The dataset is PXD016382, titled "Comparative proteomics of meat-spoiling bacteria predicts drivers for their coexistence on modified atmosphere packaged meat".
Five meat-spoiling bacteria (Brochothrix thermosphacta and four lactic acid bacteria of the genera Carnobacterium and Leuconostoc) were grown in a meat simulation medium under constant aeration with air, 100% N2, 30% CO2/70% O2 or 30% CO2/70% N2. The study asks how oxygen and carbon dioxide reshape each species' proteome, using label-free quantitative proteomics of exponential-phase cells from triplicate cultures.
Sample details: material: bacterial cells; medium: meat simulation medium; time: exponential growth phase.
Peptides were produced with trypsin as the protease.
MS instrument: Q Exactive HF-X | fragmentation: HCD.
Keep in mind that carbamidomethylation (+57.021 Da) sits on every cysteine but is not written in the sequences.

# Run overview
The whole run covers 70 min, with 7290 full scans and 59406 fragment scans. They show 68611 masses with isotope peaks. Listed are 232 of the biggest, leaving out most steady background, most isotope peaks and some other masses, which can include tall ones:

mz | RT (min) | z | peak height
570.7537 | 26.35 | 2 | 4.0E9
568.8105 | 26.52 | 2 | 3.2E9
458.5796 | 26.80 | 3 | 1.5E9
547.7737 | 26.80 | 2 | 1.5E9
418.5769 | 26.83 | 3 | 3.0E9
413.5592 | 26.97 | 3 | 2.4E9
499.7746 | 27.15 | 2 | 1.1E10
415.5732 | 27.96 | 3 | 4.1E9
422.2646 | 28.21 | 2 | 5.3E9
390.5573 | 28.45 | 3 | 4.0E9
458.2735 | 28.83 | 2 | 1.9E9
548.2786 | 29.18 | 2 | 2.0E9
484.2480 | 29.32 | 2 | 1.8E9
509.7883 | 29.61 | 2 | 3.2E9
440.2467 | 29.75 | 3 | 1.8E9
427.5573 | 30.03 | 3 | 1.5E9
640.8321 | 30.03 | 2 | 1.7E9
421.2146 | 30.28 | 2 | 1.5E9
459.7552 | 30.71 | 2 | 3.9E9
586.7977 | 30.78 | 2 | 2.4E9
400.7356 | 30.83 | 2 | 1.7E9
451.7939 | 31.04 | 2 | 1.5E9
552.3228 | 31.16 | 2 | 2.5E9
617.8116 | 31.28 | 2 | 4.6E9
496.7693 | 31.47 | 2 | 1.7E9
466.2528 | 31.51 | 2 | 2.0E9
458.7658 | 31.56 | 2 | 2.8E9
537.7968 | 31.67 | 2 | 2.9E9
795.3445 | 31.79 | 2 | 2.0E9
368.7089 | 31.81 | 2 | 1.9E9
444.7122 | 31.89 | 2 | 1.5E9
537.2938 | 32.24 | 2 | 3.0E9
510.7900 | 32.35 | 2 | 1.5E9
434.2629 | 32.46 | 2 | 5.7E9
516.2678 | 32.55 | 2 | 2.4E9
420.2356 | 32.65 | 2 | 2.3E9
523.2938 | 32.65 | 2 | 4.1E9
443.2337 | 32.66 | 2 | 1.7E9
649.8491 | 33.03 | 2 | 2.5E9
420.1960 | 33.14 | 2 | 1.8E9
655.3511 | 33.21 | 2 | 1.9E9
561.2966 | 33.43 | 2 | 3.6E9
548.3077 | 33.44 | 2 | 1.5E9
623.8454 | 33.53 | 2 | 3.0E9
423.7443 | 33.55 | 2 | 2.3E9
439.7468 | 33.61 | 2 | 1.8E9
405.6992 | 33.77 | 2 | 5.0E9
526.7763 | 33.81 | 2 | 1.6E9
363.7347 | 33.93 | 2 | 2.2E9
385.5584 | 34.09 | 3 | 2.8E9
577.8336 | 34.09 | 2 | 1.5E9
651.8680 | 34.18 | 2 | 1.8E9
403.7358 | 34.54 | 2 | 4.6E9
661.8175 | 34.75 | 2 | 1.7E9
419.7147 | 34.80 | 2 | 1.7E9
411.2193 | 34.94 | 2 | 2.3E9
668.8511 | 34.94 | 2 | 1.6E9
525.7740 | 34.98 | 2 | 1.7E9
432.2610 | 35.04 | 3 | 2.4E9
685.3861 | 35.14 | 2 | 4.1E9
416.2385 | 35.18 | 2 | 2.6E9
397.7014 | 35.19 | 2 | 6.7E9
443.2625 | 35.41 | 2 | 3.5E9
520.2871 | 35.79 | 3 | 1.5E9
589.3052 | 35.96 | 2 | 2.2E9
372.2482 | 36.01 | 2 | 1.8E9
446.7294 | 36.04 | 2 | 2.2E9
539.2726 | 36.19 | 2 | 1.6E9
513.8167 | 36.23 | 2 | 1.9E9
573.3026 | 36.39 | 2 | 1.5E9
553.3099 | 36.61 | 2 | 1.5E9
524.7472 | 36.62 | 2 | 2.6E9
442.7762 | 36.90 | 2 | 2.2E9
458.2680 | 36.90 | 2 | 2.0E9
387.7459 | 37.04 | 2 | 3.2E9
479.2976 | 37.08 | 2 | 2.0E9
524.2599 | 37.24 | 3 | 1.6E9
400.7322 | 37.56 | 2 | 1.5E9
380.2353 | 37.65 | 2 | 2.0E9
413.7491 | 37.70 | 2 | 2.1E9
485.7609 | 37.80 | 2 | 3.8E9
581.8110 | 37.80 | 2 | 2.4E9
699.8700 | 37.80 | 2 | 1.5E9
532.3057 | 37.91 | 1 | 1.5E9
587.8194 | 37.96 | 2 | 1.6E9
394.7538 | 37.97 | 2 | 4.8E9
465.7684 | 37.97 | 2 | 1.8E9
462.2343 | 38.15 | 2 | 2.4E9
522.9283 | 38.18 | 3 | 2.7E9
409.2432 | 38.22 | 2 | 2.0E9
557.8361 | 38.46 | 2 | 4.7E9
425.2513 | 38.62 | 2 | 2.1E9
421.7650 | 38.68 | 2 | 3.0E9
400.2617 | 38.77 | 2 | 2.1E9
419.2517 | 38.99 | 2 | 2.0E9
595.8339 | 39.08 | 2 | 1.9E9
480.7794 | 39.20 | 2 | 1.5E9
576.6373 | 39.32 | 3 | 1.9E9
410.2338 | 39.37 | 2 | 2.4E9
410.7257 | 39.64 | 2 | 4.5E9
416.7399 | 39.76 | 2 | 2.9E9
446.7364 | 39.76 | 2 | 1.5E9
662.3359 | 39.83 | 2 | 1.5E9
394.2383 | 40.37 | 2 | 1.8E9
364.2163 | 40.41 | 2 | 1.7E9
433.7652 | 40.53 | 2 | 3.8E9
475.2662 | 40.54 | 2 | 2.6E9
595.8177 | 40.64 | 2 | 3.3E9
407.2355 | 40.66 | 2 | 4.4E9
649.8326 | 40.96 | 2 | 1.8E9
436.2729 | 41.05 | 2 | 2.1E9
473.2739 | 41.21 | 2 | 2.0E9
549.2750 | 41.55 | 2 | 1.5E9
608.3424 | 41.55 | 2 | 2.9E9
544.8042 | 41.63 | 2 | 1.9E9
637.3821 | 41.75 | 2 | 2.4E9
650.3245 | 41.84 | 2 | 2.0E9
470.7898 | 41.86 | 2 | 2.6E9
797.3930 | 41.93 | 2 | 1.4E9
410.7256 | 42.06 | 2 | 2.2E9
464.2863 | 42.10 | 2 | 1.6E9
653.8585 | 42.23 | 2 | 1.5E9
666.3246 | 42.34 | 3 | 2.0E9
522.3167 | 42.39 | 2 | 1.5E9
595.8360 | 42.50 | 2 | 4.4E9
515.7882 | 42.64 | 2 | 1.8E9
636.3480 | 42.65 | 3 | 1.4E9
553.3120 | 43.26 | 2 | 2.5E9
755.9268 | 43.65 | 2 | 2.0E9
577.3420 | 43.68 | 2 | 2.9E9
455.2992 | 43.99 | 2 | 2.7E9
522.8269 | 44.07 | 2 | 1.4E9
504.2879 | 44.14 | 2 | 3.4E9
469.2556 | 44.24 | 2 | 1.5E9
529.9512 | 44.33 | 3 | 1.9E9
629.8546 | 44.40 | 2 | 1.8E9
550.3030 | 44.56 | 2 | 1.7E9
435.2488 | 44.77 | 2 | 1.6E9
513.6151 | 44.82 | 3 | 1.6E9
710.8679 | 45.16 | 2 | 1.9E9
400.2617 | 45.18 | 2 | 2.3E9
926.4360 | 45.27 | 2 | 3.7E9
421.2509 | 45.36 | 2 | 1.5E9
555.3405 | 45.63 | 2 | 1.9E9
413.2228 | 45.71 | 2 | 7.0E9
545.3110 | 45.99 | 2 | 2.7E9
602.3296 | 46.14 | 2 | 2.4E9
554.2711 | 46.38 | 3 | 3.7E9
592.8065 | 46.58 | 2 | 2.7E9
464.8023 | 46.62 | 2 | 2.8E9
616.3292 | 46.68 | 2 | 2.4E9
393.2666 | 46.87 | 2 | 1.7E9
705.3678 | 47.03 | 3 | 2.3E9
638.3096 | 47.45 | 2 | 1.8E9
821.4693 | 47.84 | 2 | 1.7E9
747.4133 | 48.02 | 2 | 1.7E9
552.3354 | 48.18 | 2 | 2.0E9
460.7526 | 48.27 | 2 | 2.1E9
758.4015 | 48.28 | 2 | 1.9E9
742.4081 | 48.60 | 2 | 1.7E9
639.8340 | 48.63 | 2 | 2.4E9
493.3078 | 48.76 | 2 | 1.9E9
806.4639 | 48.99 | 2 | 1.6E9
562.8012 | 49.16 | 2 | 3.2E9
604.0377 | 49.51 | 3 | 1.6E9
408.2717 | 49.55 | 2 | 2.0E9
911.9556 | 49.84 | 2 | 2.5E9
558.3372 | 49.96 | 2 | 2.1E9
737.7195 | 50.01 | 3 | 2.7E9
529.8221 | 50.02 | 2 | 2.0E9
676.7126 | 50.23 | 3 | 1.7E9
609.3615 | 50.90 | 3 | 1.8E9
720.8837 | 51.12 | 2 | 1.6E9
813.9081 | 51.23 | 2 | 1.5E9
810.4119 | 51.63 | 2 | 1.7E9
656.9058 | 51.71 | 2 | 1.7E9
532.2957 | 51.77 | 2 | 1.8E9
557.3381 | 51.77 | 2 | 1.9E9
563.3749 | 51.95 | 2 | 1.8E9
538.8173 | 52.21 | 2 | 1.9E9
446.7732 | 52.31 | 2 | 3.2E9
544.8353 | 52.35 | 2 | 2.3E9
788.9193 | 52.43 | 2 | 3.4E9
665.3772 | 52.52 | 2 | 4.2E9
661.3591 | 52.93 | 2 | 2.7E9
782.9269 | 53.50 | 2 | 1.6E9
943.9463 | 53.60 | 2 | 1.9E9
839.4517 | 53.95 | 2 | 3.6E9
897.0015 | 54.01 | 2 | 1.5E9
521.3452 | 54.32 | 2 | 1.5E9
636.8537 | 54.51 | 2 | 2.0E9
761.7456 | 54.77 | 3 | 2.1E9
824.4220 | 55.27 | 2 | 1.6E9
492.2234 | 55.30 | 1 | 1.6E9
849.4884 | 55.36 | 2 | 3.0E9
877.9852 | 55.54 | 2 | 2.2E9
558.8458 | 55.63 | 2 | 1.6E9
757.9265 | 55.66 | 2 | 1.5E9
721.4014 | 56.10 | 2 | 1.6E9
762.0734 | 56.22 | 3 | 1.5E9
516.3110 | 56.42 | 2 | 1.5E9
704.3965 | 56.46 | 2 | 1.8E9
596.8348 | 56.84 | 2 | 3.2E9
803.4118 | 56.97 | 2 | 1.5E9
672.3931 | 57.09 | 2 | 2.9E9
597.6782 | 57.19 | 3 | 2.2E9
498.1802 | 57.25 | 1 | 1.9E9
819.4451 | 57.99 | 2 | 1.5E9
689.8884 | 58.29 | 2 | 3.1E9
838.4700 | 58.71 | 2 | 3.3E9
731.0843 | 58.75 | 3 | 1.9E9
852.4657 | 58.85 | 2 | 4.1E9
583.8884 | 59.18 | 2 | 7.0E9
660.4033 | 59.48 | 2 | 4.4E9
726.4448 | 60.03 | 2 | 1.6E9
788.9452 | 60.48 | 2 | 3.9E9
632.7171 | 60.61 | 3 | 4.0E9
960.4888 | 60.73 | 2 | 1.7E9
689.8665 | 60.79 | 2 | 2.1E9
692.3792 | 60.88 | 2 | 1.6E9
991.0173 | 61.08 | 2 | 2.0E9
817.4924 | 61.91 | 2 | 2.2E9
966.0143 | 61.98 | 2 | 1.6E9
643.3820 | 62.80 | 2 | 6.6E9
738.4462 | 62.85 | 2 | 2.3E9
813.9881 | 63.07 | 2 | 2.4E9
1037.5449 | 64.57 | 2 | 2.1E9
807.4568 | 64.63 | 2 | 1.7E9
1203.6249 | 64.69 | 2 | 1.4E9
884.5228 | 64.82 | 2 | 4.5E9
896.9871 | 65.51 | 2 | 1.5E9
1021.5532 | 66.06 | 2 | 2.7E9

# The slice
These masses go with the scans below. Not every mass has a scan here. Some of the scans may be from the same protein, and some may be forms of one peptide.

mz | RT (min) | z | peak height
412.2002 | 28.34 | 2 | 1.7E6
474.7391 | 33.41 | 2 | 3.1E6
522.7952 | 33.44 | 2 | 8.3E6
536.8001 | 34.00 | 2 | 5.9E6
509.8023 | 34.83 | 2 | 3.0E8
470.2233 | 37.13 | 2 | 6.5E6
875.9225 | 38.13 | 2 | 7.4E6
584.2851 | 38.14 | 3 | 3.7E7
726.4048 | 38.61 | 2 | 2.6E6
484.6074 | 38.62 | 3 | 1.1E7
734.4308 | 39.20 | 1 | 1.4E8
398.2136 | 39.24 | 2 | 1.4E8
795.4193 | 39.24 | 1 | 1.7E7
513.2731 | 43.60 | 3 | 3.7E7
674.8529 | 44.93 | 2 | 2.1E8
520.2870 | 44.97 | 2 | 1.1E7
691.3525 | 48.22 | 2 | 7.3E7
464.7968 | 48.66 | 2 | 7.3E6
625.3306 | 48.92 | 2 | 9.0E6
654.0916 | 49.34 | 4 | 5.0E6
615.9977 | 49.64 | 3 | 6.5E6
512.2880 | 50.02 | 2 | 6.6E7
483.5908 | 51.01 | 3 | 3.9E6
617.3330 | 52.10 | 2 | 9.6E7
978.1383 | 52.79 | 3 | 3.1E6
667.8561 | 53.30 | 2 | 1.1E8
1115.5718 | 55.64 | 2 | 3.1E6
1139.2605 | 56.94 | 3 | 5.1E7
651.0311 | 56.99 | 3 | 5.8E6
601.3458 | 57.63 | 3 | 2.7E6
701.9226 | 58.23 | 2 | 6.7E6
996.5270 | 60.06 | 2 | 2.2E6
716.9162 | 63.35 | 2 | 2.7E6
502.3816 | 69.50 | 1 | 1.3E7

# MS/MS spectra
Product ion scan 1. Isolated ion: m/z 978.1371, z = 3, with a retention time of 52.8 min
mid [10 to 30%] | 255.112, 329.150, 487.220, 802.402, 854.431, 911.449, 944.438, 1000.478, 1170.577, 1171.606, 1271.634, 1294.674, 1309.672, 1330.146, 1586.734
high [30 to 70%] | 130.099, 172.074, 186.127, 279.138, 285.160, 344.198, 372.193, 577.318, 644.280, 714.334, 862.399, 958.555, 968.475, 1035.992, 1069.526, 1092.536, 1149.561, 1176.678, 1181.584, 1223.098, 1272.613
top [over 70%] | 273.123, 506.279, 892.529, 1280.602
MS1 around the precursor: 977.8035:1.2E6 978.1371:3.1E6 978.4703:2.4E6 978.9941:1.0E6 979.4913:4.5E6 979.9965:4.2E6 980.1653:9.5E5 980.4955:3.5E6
Peptide: ASNVDFNIALYHGEETTTGGNYAPFSR selected as M+1
How sure: 99%
Protein: DNA repair exonuclease (CNY62_03335, A0A291BW37)
Identified fragments:
y4 506.279
y5 577.318
y7 854.431
y8 911.449
y9 968.475
y10 1069.526
y11 1170.577
y12 1271.634
y15 1586.734
y16^2 862.399
y18^2 1000.478
y19^2 1035.992
y20^2 1092.536
y21^2 1149.561
y22^2 1223.098
y23^2 1280.602
y24^2 1330.146
b3 273.123
b4 372.193
b5 487.220
b3-H2O 255.112
a4 344.198
internal-GN 172.074
internal-NVD 329.150

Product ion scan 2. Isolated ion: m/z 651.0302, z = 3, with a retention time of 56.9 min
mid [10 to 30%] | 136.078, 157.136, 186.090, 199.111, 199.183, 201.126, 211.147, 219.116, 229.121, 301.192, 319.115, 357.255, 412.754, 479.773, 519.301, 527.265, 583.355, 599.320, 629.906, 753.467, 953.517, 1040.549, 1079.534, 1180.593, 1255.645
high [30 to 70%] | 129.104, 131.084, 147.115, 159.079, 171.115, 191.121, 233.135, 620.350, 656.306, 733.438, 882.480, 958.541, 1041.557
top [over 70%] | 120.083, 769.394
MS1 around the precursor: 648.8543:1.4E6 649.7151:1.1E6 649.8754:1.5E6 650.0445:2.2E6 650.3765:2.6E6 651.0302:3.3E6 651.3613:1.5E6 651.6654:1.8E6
Peptide: TPLTGILGASSAIIENHEK
How sure: 99%
Protein: histidine kinase (kdpD, A0A1D2KNF9)
Identified fragments:
y1 147.115
y4 527.265
y5 656.306
y6 769.394
y7 882.480
y8 953.517
y9 1040.549
y12 1255.645
b2 199.111
b6 583.355
b8 753.467
y1-H2O 129.104
a2 171.115

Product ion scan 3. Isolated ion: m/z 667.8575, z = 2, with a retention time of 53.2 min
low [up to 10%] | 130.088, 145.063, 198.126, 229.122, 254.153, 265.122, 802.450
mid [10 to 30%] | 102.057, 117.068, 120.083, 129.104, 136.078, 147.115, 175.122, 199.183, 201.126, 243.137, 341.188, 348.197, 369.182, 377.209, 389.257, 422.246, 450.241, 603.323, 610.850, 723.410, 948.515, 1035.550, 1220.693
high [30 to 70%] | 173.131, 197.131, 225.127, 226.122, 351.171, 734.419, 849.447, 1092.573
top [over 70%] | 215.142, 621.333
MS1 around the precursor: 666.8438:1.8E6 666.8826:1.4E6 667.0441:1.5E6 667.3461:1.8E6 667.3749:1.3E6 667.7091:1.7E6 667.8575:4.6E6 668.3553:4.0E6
Peptide: ELGSVDLPFTEK
How sure: 99%
Protein: ASCH domain-containing protein (BTBSAS_40109, A0A1D2KMH0)
Identified fragments:
y1 147.115
y3 377.209
y5 621.333
y6 734.419
y7 849.447
y8 948.515
y9 1035.550
y10 1092.573
b2 243.137
y1-H2O 129.104
y1-NH3 130.088
b2-H2O 225.127
b4-H2O 369.182
a1 102.057
a2 215.142
internal-GS-CO 117.068
internal-GS 145.063
internal-DL-CO 201.126
internal-DL 229.122
immonium F 120.083

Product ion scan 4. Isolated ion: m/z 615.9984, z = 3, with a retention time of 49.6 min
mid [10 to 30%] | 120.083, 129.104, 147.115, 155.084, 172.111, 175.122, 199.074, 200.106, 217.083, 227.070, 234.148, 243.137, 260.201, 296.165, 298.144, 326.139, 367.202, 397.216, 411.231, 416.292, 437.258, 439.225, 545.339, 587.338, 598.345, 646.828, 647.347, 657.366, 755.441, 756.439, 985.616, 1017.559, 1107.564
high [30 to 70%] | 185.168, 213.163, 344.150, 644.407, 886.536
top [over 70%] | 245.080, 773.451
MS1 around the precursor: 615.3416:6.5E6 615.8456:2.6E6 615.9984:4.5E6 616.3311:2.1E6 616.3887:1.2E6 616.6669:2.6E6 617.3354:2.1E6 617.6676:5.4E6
Peptide: QAIAAVGQSELMHIYSK
How sure: 90%
Protein: Glutamate 5-kinase (proB, A0A1D2KX62)
Identified fragments:
y1 147.115
y2 234.148
y3 397.216
y9 1107.564
y11^2 646.828
b2 200.106
y1-H2O 129.104
b3-NH3 296.165
b4-NH3 367.202
b5-H2O 437.258
a2 172.111
Probable co-eluting peptide: EDVIEVEGVIK, charge 2, m/z 615.34; its peaks: b2 245.080, y2 260.201, b3 344.150, y4 416.292, y5 545.339, y6 644.407, y7 773.451, y8 886.536

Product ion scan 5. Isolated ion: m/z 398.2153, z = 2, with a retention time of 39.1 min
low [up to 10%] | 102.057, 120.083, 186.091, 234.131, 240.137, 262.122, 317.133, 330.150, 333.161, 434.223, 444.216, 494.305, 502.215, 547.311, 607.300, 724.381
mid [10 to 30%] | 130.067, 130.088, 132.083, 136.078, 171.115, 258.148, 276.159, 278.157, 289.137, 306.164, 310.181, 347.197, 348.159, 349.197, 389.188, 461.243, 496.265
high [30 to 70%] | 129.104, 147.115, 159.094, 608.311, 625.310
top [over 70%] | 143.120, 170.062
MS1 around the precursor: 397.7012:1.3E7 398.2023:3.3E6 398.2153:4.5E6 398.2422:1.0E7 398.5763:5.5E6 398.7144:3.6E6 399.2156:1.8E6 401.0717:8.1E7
Peptide: AVEFAMK
How sure: 90%
Protein: Aspartyl/glutamyl-tRNA(Asn/Gln) amidotransferase subunit B (gatB, A0A1D2LXJ6)
Identified fragments:
y1 147.115
y2 278.157
y3 349.197
y4 496.265
y5 625.310
y6 724.381
b2 171.115
y1-H2O 129.104
y1-NH3 130.088
y5-H2O 607.300
a2 143.120
internal-EFA-H2O 330.150
internal-EFA 348.159
immonium E 102.057
immonium F 120.083

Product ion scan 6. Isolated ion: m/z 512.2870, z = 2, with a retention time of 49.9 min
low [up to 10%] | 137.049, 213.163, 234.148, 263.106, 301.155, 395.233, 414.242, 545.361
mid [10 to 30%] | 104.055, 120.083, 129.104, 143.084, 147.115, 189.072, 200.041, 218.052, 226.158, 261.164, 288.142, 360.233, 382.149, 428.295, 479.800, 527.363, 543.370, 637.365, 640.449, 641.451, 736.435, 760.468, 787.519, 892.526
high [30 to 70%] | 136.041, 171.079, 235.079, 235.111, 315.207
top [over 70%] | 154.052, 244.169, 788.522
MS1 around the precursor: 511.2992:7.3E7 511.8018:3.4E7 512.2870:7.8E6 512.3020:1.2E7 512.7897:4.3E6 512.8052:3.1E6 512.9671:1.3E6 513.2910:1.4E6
Peptide: MGVVLETFK
How sure: 99%
Protein: ASCH domain-containing protein (BTBSAS_40109, A0A1D2KMH0)
Identified fragments:
y1 147.115
y3 395.233
y5 637.365
y6 736.435
y8 892.526
b2 189.072
b3 288.142
y1-H2O 129.104
immonium M 104.055
immonium F 120.083
Probable co-eluting peptide: SM(ox)FLVLAPK, charge 2, m/z 511.30; its peaks: b2 235.079, y2 244.169, y3 315.207, b3 382.149, y4 428.295, y5 527.363, y6 640.449, y7 787.519

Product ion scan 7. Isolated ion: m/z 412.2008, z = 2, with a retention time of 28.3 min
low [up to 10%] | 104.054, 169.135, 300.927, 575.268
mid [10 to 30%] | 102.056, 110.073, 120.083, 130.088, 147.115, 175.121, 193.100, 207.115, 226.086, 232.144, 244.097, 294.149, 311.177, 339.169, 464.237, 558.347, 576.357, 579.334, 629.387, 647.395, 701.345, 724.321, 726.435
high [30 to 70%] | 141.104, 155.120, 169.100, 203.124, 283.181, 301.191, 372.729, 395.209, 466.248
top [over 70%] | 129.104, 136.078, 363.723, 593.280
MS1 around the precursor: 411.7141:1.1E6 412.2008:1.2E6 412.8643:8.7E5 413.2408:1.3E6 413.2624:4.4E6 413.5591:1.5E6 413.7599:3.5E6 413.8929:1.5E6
Peptide: VMETMGR
How sure: 99%
Protein: histidine kinase (kdpD, A0A1D2KNF9)
Identified fragments:
y1 175.121
y2 232.144
y4 464.237
y5 593.280
y6 724.321
y5-H2O 575.268
a2 203.124
immonium E 102.056
immonium M 104.054

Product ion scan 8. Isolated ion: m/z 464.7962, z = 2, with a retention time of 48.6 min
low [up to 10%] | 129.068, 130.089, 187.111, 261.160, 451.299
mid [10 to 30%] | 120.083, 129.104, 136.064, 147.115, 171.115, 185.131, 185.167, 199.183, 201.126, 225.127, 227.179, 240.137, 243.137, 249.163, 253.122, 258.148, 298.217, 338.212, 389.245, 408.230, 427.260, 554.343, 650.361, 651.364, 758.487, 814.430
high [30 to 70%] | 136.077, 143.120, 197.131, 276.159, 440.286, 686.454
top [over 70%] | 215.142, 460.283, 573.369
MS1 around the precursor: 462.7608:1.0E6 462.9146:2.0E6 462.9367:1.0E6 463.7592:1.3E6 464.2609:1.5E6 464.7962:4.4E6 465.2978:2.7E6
Peptide: EIILAIEK
How sure: 98%
Protein: GNAT family N-acetyltransferase (BTBSAS_90018, A0A1D2L2T6)
Identified fragments:
y1 147.115
y2 276.159
y3 389.245
y4 460.283
y5 573.369
y6 686.454
b2 243.137
y1-H2O 129.104
y1-NH3 130.089
y2-H2O 258.148
b2-H2O 225.127
b3-H2O 338.212
b4-H2O 451.299
a2 215.142
internal-LA 185.131
internal-II-CO 199.183
internal-II 227.179
internal-ILA 298.217
internal-LAIE 427.260

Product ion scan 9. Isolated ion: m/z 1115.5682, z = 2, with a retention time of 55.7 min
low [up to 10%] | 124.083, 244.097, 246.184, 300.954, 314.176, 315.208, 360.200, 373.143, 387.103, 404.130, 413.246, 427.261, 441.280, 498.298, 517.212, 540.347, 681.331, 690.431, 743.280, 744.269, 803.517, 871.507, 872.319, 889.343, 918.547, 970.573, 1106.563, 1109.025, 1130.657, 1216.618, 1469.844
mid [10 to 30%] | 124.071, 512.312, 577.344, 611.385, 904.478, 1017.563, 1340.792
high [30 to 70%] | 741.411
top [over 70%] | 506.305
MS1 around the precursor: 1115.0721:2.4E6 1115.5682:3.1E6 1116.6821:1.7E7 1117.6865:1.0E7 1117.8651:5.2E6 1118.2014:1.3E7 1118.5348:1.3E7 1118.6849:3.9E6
Peptide: QDCLNEEPLILYPGNIQGR selected as M+1
How sure: 90%
Protein: DNA repair exonuclease (CNY62_03335, A0A291BW37)
Identified fragments:
y3 360.200
y7 741.411
y8 904.478
y9 1017.563
y10 1130.657
y12 1340.792
y13 1469.844
b2 244.097
b3 404.130
b4 517.212
b7 889.343
b3-NH3 387.103
b6-NH3 743.280
b7-NH3 872.319
precursor-NH3^2 1106.563
internal-NEE 373.143

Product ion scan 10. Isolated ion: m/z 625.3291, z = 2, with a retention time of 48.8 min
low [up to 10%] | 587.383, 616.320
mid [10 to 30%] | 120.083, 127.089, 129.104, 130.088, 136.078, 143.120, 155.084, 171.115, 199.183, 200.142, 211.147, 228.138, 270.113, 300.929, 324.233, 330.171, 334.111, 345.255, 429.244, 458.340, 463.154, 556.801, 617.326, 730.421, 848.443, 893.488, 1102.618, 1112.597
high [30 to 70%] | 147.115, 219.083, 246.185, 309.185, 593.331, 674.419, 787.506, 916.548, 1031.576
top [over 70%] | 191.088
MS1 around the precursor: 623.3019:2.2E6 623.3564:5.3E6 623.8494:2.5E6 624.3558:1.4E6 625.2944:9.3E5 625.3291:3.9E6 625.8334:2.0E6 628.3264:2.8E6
Peptide: M(ox)ADELSELVVK
How sure: 99%
Protein: ASCH domain-containing protein (BTBSAS_40109, A0A1D2KMH0)
Identified fragments:
y1 147.115
y2 246.185
y3 345.255
y4 458.340
y5 587.383
y6 674.419
y7 787.506
y8 916.548
y9 1031.576
y10 1102.618
b2 219.083
b3 334.111
b4 463.154
y1-H2O 129.104
y1-NH3 130.088
b2-CH4SO 155.084
b3-CH4SO 270.113
a2 191.088
precursor-CH4SO^2 593.331
precursor-H2O^2 616.320
internal-ELS 330.171

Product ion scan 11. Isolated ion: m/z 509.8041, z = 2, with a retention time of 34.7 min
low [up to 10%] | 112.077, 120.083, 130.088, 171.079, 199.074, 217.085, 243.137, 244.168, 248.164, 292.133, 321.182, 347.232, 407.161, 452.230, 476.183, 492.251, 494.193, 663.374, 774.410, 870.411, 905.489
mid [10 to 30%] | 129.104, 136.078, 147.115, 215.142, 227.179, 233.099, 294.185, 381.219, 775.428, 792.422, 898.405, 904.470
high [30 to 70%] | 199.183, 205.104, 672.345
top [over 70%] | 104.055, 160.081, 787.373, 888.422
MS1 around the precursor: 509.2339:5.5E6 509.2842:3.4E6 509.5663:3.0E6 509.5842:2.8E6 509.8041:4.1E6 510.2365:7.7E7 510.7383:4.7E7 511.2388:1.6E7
Peptide: LIEAGTISSK
How sure: 90%
Protein: Aspartyl/glutamyl-tRNA(Asn/Gln) amidotransferase subunit B (gatB, A0A1D2LXJ6)
Identified fragments:
y1 147.115
y3 321.182
y7 663.374
y8 792.422
b2 227.179
y1-H2O 129.104
y1-NH3 130.088
y8-H2O 774.410
a2 199.183
Probable co-eluting peptide: MTDYQSFK, charge 2, m/z 510.24; its peaks: b2 233.099, y2 294.185, y3 381.219, y5 672.345, y6 787.373, y7 888.422

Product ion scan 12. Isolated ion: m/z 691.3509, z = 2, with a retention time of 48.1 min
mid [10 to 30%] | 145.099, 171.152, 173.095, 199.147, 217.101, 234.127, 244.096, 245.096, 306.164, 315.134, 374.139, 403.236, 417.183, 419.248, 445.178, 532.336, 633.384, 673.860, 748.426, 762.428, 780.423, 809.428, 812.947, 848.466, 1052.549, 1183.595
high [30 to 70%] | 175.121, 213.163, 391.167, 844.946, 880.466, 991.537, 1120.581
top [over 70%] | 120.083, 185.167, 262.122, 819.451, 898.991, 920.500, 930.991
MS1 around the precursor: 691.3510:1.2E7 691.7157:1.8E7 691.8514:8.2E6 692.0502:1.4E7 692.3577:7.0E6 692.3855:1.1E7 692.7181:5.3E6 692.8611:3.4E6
Peptide: FNEATGETLLMR
How sure: 99%
Protein: Aspartyl/glutamyl-tRNA(Asn/Gln) amidotransferase subunit B (gatB, A0A1D2LXJ6)
Identified fragments:
y1 175.121
y2 306.164
y3 419.248
y4 532.336
y5 633.384
y6 762.428
y7 819.451
y8 920.500
y9 991.537
y10 1120.581
b2 262.122
b3 391.167
b2-NH3 245.096
b3-NH3 374.139
b4-NH3 445.178
a2 234.127
internal-AT-CO 145.099
internal-AT 173.095
internal-NE 244.096
internal-NEA 315.134
immonium F 120.083

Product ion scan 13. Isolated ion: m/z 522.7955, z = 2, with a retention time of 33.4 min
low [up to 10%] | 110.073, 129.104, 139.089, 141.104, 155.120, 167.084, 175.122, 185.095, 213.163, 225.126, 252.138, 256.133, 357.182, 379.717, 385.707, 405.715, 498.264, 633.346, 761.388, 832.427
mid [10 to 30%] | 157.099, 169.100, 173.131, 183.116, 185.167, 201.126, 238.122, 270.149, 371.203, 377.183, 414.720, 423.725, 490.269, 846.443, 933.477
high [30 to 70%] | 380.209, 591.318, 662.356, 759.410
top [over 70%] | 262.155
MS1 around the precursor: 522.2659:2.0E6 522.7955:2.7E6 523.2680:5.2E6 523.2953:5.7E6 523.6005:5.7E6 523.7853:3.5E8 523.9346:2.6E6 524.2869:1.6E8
Peptide: VLADLSNQGK
How sure: 60%
Protein: Glutamate 5-kinase (proB, A0A1D2KX62), if the peptide is right
Identified fragments:
y7 761.388
y8 832.427
b2 213.163
a2 185.167

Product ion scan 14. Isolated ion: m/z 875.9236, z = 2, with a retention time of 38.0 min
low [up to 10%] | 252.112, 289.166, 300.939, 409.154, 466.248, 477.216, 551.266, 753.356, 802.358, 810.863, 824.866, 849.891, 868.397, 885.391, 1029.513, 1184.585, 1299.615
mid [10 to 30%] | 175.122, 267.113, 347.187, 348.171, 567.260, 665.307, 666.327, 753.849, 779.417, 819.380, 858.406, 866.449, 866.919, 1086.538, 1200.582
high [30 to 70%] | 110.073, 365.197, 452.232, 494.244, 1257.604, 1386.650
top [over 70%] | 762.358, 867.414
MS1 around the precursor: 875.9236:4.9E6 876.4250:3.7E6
Peptide: LNHEGNGYSLVDYNR
How sure: 99%
Protein: Aspartyl/glutamyl-tRNA(Asn/Gln) amidotransferase subunit B (gatB, A0A1D2LXJ6)
Identified fragments:
y1 175.122
y2 289.166
y3 452.232
y4 567.260
y5 666.327
y6 779.417
y7 866.449
y8 1029.513
y9 1086.538
y10 1200.582
y11 1257.604
y12 1386.650
y13^2 762.358
y14^2 819.380
b3 365.197
b4 494.244
b5 551.266
b6 665.307
b8 885.391
b11 1184.585
b12 1299.615
y13-H2O^2 753.356
y13-NH3^2 753.849
y14-NH3^2 810.863
b3-H2O 347.187
b3-NH3 348.171
b4-NH3 477.216
a4 466.248
precursor-H2O^2 866.919
precursor-NH3^2 867.414
internal-NH 252.112
internal-HE 267.113
immonium H 110.073

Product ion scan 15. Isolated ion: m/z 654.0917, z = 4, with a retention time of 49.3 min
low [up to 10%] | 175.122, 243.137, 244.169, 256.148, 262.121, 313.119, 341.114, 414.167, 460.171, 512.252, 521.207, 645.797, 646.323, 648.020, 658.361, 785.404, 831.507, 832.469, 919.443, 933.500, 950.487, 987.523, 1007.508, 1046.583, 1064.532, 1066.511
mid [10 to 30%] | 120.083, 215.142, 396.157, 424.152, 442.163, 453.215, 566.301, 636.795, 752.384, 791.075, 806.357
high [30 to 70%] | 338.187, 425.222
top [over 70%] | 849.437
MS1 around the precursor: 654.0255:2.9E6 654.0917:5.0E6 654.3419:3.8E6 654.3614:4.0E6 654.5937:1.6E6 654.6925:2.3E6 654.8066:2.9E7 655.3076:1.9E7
Peptide: LETLFRPFNNEQHSEIPVDATR
How sure: 60%
Protein: histidine kinase (kdpD, A0A1D2KNF9), if the peptide is right
Identified fragments:
y1 175.122
y6 658.361
y9 987.523
y20^3 791.075
b2 243.137
a2 215.142
immonium F 120.083
Probable co-eluting peptide: QLSKPQVLFLCGNVGDGK, charge 3, m/z 654.03; its peaks: y7 646.323, y8 806.357, y9 919.443, y10 1066.511

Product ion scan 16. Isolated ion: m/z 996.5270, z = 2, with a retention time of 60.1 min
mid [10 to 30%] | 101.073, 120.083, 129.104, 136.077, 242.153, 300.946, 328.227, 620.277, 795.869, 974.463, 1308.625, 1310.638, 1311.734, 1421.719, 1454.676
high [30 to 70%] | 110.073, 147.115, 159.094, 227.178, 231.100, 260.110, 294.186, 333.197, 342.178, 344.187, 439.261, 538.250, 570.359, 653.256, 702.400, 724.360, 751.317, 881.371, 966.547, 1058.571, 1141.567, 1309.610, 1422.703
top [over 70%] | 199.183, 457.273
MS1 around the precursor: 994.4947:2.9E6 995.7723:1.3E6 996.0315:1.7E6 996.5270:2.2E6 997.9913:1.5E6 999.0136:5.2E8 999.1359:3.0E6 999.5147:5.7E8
Peptide: IITEIIDN(deam)NLQSVEDFK
How sure: 50%
Could also be: IITEIIDNN(deam)LQSVEDFK - 40%; IITEIIDNNLQ(deam)SVEDFK - 5%
Protein: Aspartyl/glutamyl-tRNA(Asn/Gln) amidotransferase subunit B (gatB, A0A1D2LXJ6)
Identified fragments under the best match:
y1 147.115
y2 294.186
y6 724.360
y11 1309.610
y12 1422.703
b2 227.178
b3 328.227
b4 457.273
b5 570.359
y1-H2O 129.104
b4-H2O 439.261
a2 199.183
internal-TE 231.100
internal-LQ 242.153
internal-ITE 344.187
immonium Q 101.073
immonium F 120.083

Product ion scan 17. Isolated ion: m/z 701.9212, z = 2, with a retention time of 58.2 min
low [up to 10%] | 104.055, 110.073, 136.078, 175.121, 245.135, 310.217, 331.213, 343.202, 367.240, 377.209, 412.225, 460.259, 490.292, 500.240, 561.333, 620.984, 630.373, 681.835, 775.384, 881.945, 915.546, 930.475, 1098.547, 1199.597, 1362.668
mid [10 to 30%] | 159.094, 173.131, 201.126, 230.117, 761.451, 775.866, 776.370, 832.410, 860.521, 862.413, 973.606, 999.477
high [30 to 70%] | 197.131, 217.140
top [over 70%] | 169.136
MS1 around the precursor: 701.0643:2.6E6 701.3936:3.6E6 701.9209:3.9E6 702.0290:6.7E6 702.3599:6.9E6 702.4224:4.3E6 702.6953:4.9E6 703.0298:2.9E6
Peptide: SLTQLVTVAITEK
How sure: 99%
Protein: DNA repair exonuclease (CNY62_03335, A0A291BW37)
Identified fragments:
y3 377.209
y4 490.292
y5 561.333
y7 761.451
y8 860.521
y9 973.606
b2 201.126
b4-H2O 412.225
a2 173.131
internal-LTQ 343.202
Probable co-eluting peptide: LMPVLGMYTVHSWEEGVR, charge 3, m/z 702.03; its peaks: y1 175.121, b2 245.135, y3 331.213, y4 460.259, y6 775.384, y7 862.413, y8 999.477, y9 1098.547, y10 1199.597, y11 1362.668

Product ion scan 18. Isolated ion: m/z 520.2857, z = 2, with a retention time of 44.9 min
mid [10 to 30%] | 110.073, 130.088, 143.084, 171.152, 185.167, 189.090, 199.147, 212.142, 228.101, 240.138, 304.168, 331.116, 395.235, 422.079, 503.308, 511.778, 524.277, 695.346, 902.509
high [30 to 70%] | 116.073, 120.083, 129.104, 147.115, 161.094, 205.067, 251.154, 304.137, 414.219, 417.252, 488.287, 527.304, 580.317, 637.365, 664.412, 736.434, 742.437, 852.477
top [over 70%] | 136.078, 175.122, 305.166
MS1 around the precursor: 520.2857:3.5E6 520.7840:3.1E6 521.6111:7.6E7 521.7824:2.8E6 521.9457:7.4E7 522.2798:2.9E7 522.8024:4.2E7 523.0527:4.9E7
Against scan 6, the neutral mass is about 16.00 Da heavier. The peaks in common include that scan's y1, y3, y5 and y6. Shifted by that mass: that scan's b2 to 205.067, b3 to 304.137.
Peptide: M(ox)GVVLETFK
How sure: 99%
Protein: ASCH domain-containing protein (BTBSAS_40109, A0A1D2KMH0)
Identified fragments:
y1 147.115
y3 395.235
y4 524.277
y5 637.365
y6 736.434
b2 205.067
b3 304.137
y1-H2O 129.104
y1-NH3 130.088
b3-CH4SO 240.138
precursor-CH4SO^2 488.287
precursor-NH3^2 511.778
immonium F 120.083

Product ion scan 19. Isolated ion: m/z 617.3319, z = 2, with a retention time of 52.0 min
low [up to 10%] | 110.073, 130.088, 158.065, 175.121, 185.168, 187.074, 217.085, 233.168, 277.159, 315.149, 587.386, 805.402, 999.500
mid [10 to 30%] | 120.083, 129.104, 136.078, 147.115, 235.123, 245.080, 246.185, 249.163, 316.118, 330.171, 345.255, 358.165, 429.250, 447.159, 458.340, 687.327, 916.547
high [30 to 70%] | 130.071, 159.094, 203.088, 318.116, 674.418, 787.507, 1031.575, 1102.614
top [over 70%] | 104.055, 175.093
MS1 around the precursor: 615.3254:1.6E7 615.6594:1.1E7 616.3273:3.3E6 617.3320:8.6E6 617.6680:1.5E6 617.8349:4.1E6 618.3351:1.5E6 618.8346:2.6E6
Compared with scan 10, the neutral mass is about 15.99 Da lighter. Shared peaks include that scan's y3, y4, y5, y6, y7, y8, y9 and y10. Shifted by that mass: that scan's b2 to 203.088, b3 to 318.116, b4 to 447.159.
Peptide: MADELSELVVK
How sure: 99%
Protein: ASCH domain-containing protein (BTBSAS_40109, A0A1D2KMH0)
Identified fragments:
y1 147.115
y2 246.185
y3 345.255
y4 458.340
y5 587.386
y6 674.418
y7 787.507
y8 916.547
y9 1031.575
y10 1102.614
b2 203.088
b3 318.116
b4 447.159
y1-H2O 129.104
y1-NH3 130.088
a2 175.093
internal-AD 187.074
internal-SE 217.085
internal-DE 245.080
internal-ADE 316.118
internal-ELS 330.171
internal-DEL 358.165
immonium M 104.055

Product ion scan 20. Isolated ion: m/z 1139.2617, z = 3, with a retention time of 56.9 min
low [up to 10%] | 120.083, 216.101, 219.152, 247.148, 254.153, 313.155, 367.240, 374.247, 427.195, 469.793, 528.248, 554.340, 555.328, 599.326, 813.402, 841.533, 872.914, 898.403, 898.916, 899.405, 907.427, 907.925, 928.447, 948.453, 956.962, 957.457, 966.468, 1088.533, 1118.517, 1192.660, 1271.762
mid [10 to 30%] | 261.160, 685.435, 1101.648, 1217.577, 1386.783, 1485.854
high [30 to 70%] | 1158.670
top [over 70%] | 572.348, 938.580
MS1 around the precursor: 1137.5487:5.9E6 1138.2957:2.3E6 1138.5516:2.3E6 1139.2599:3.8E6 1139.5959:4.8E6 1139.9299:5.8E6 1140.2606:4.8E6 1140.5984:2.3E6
Peptide: VFSSSPAHFGAEPNTNTSVVDLGYPGVLPTLNK
How sure: 90%
Protein: Aspartyl/glutamyl-tRNA(Asn/Gln) amidotransferase subunit B (gatB, A0A1D2LXJ6)
Identified fragments:
y2 261.160
y3 374.247
y5 572.348
y6 685.435
y8 841.533
y9 938.580
y9^2 469.793
y10 1101.648
y11 1158.670
y12 1271.762
y13 1386.783
y14 1485.854
b2 247.148
b8 813.402
b11 1088.533
b12 1217.577
b17^2 872.914
y5-H2O 554.340
y5-NH3 555.328
b18-H2O^2 907.427
b18-NH3^2 907.925
b19-H2O^2 956.962
b19-NH3^2 957.457
a2 219.152
internal-NT 216.101
internal-PGV 254.153
internal-PNT 313.155
internal-PGVL 367.240
internal-PNTNT 528.248
immonium F 120.083

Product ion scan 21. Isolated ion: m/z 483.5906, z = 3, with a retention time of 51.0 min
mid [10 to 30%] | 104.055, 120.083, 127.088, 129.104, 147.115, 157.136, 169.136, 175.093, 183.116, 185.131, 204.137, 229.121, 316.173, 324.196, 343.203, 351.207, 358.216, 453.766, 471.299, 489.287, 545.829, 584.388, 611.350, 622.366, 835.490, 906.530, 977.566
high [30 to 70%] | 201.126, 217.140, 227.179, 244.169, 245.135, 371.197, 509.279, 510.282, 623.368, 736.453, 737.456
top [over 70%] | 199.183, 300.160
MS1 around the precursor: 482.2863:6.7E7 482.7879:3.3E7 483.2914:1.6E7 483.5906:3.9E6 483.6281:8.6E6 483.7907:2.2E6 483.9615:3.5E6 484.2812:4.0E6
Peptide: AMQHFFALENLK
How sure: 60%
Protein: histidine kinase (kdpD, A0A1D2KNF9), if the peptide is right
Identified fragments:
y1 147.115
a2 175.093
immonium M 104.055
immonium F 120.083

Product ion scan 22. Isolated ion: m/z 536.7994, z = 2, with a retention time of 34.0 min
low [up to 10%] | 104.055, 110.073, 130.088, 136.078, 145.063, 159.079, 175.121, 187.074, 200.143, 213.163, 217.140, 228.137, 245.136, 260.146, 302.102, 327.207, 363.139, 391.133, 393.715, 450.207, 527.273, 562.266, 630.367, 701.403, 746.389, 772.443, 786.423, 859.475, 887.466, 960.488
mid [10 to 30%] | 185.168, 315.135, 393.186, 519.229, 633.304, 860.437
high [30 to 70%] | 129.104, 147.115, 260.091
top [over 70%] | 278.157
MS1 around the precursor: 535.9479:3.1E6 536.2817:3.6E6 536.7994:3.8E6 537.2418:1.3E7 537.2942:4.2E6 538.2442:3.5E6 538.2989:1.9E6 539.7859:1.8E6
Peptide: IVNLAGGEGSR
How sure: 99%
Protein: Glutamate 5-kinase (proB, A0A1D2KX62)
Identified fragments:
y1 175.121
y6 562.266
y7 633.304
y8 746.389
y9 860.437
b2 213.163
b3 327.207
a2 185.168

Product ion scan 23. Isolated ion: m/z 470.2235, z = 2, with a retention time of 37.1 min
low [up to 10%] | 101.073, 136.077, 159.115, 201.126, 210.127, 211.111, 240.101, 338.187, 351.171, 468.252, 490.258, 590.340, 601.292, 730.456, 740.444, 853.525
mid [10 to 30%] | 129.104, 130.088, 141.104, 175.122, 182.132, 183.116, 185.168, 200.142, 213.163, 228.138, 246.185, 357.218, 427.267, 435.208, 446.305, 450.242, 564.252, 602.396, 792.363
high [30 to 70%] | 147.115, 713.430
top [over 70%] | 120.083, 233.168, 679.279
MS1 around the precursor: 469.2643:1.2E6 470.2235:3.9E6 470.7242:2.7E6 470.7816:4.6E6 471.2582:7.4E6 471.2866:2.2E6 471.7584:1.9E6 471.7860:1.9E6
Peptide: FIDEMER
How sure: 99%
Protein: DNA repair exonuclease (CNY62_03335, A0A291BW37)
Identified fragments:
y1 175.122
y3 435.208
y4 564.252
y5 679.279
y6 792.363
a2 233.168
immonium F 120.083

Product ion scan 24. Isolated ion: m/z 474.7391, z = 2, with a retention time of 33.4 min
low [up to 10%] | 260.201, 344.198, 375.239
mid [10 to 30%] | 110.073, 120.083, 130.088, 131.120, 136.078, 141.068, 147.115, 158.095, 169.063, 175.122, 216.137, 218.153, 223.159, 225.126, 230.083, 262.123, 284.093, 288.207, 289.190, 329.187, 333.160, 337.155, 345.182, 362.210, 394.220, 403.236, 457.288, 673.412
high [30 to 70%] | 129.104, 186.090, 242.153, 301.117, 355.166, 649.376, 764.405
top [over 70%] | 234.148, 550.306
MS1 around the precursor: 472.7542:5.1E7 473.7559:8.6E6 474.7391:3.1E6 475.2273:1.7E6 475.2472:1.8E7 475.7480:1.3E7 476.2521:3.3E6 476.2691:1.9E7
Peptide: CDANISIR
How sure: 55%
Protein: Aspartyl/glutamyl-tRNA(Asn/Gln) amidotransferase subunit B (gatB, A0A1D2LXJ6), if the peptide is right
Identified fragments:
y1 175.122
y2 288.207
y3 375.239
y6 673.412
y1-NH3 158.095

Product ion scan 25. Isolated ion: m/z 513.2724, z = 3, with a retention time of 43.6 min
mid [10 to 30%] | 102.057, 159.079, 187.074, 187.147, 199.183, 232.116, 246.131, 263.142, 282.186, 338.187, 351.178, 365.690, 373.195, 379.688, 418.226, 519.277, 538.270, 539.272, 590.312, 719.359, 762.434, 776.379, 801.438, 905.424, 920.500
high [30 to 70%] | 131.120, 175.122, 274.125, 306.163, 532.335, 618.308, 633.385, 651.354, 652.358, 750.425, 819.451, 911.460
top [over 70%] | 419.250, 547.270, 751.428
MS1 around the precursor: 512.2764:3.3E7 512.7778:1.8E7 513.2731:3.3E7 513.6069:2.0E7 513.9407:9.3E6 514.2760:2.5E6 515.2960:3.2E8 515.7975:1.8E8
Relative to scan 12, the neutral mass is about 156.11 Da heavier. Shared peaks include that scan's y1, y2, y3, y4, y5, y6, y7 and y8. Shifted by that mass: scan 12's b2 to 418.226 (b3 here), b3 to 547.270 (b4 here).
Peptide: RFNEATGETLLMR
How sure: 99%
Protein: Aspartyl/glutamyl-tRNA(Asn/Gln) amidotransferase subunit B (gatB, A0A1D2LXJ6)
Identified fragments:
y1 175.122
y2 306.163
y3 419.250
y4 532.335
y5 633.385
y6 762.434
y7 819.451
y8 920.500
b3 418.226
b4 547.270
b5 618.308
b6 719.359
b7 776.379
b8 905.424
y7-H2O 801.438
b6-H2O^2 351.178
b7-H2O^2 379.688
a4 519.277
a5 590.312
internal-TG 159.079
internal-GE 187.074
immonium E 102.057
Probable co-eluting peptide: ICVLAEYR, charge 2, m/z 512.28; its peaks: b2 274.125, y2 338.187, b3 373.195, y4 538.270, y5 651.354, y6 750.425

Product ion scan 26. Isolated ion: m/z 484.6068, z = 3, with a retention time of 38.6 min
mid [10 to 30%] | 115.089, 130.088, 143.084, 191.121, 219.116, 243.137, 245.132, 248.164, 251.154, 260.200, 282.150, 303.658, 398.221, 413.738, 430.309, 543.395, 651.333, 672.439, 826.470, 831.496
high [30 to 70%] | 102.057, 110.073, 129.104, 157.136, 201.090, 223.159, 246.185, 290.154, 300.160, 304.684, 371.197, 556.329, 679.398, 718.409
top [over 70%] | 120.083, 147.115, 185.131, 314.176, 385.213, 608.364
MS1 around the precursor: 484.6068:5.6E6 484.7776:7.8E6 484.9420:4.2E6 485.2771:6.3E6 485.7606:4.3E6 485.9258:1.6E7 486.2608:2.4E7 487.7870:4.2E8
Peptide: INHTNAEELAIVK
How sure: 99%
Protein: GNAT family N-acetyltransferase (BTBSAS_90018, A0A1D2L2T6)
Identified fragments:
y1 147.115
y2 246.185
y4 430.309
y5 543.395
y6 672.439
b6 651.333
y1-H2O 129.104
y1-NH3 130.088
immonium E 102.057
immonium H 110.073

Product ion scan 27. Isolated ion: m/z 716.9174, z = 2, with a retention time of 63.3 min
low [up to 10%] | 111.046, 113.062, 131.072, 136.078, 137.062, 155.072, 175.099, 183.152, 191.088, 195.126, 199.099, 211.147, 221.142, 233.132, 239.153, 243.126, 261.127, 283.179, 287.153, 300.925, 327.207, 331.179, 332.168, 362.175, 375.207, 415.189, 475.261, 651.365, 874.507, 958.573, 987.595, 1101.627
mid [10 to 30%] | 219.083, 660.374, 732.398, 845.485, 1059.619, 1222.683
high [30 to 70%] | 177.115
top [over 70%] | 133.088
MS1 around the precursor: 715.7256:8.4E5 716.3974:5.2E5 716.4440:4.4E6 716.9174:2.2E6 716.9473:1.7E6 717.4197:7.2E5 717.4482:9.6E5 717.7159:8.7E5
Peptide: IPYTLIEELVSR
How sure: 99%
Protein: YdhG-like domain-containing protein (BTBSAS_120002, A0A2X0QE24)
Identified fragments:
y6 732.398
y7 845.485
y8 958.573
y9 1059.619
y10 1222.683
y11^2 660.374
b2 211.147
b4 475.261
y11-H2O^2 651.365
a2 183.152
internal-PYT 362.175
immonium Y 136.078

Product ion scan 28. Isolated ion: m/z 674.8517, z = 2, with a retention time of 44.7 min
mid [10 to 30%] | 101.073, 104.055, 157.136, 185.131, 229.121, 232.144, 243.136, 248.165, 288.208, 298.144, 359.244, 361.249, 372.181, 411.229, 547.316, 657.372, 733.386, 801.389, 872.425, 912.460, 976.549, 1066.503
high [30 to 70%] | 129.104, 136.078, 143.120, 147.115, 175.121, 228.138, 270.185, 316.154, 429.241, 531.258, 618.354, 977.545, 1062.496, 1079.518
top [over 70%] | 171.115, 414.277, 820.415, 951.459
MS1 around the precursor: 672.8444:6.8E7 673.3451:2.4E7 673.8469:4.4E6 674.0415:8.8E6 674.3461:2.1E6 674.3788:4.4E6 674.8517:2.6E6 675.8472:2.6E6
Peptide: GLVQMSDAGELTK
How sure: 99%
Protein: Aspartyl/glutamyl-tRNA(Asn/Gln) amidotransferase subunit B (gatB, A0A1D2LXJ6)
Identified fragments:
y1 147.115
y2 248.165
y3 361.249
y5 547.316
y6 618.354
y7 733.386
y8 820.415
y9 951.459
y10 1079.518
b2 171.115
b3 270.185
y1-H2O 129.104
y10-NH3 1062.496
y10-H2O^2 531.258
a2 143.120
internal-VQ 228.138
internal-EL 243.136
immonium Q 101.073
immonium M 104.055

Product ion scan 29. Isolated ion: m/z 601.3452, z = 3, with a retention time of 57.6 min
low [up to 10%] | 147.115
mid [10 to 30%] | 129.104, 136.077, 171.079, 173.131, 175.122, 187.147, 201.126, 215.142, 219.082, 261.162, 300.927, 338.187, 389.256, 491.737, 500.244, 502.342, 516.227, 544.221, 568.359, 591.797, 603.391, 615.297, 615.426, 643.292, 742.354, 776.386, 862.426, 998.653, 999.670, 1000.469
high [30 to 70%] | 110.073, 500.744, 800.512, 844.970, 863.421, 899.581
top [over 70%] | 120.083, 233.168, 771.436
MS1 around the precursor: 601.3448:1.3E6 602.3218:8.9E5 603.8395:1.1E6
Peptide: LFGEYGHVVGQILLTR
How sure: 99%
Protein: Glutamate 5-kinase (proB, A0A1D2KX62)
Identified fragments:
y1 175.122
y3 389.256
y4 502.342
y5 615.426
y7 800.512
y8 899.581
y9 998.653
y10^2 568.359
y14^2 771.436
y15^2 844.970
b2 261.162
a2 233.168
internal-LT-CO 187.147
internal-LT 215.142
immonium H 110.073
immonium F 120.083
immonium Y 136.077

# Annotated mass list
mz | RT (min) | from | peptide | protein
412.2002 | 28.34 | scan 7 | VMETMGR | kdpD
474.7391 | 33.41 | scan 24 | CDANISIR (uncertain) | gatB, if the peptide is right
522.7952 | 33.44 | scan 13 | VLADLSNQGK (uncertain) | proB, if the peptide is right
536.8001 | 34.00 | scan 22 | IVNLAGGEGSR | proB
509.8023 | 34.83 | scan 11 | LIEAGTISSK | gatB
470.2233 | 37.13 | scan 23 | FIDEMER | DNA repair exonuclease (A0A291BW37)
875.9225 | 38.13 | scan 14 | LNHEGNGYSLVDYNR | gatB
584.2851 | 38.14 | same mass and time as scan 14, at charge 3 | LNHEGNGYSLVDYNR | gatB
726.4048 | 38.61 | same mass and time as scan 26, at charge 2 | INHTNAEELAIVK | GNAT family N-acetyltransferase (A0A1D2L2T6)
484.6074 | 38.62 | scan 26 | INHTNAEELAIVK | GNAT family N-acetyltransferase (A0A1D2L2T6)
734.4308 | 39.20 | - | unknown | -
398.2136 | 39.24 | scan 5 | AVEFAMK | gatB
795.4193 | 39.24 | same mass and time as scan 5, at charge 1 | AVEFAMK | gatB
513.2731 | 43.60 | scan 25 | RFNEATGETLLMR | gatB
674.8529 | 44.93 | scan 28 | GLVQMSDAGELTK | gatB
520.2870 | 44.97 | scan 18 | M(ox)GVVLETFK | ASCH domain-containing protein (A0A1D2KMH0)
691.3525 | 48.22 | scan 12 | FNEATGETLLMR | gatB
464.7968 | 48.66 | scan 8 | EIILAIEK | GNAT family N-acetyltransferase (A0A1D2L2T6)
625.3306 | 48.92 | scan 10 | M(ox)ADELSELVVK | ASCH domain-containing protein (A0A1D2KMH0)
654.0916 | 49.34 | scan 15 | LETLFRPFNNEQHSEIPVDATR (uncertain) | kdpD, if the peptide is right
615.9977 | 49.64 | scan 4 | QAIAAVGQSELMHIYSK | proB
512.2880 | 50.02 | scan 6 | MGVVLETFK | ASCH domain-containing protein (A0A1D2KMH0)
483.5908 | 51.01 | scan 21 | AMQHFFALENLK (uncertain) | kdpD, if the peptide is right
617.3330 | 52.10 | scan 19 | MADELSELVVK | ASCH domain-containing protein (A0A1D2KMH0)
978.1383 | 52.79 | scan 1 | ASNVDFNIALYHGEETTTGGNYAPFSR selected as M+1 | DNA repair exonuclease (A0A291BW37)
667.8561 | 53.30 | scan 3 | ELGSVDLPFTEK | ASCH domain-containing protein (A0A1D2KMH0)
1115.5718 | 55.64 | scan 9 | QDCLNEEPLILYPGNIQGR selected as M+1 | DNA repair exonuclease (A0A291BW37)
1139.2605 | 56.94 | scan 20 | VFSSSPAHFGAEPNTNTSVVDLGYPGVLPTLNK | gatB
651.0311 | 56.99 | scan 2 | TPLTGILGASSAIIENHEK | kdpD
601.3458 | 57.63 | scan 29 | LFGEYGHVVGQILLTR | proB
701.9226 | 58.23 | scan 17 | SLTQLVTVAITEK | DNA repair exonuclease (A0A291BW37)
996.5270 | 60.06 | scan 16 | IITEIIDN(deam)NLQSVEDFK (site uncertain) | gatB
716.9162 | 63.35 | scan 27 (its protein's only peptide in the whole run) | IPYTLIEELVSR | YdhG-like domain-containing protein (A0A2X0QE24) (rests on one peptide)
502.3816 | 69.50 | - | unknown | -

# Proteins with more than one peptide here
- Scans 1, 9, 17 and 23: 4 peptides of DNA repair exonuclease (CNY62_03335, A0A291BW37). These scans cover residues 39-51, 75-81, 155-181 and 200-218 of its 413 residues.
- Scans 2 and 7: 2 peptides of histidine kinase (kdpD, A0A1D2KNF9). These scans cover residues 537-543 and 682-700 of its 895 residues. Scans 15 and 21 may belong here too.
- Scans 3, 6, 10, 18 and 19: 3 peptides of ASCH domain-containing protein (BTBSAS_40109, A0A1D2KMH0). These scans cover residues 35-45 and 126-146 of its 150 residues.
- Scans 4, 22 and 29: 3 peptides of Glutamate 5-kinase (proB, A0A1D2KX62). These scans cover residues 77-109 and 206-216 of its 266 residues. Scan 13 may belong here too.
- Scans 5, 11, 12, 14, 16, 20, 25 and 28: 8 peptides of Aspartyl/glutamyl-tRNA(Asn/Gln) amidotransferase subunit B (gatB, A0A1D2LXJ6). These scans cover residues 21-53, 55-61, 130-144, 248-260, 376-385 and 409-438 of its 476 residues. Scan 24 may belong here too.
- Scans 8 and 26: 2 peptides of GNAT family N-acetyltransferase (BTBSAS_90018, A0A1D2L2T6). These scans cover residues 6-18 and 89-96 of its 150 residues.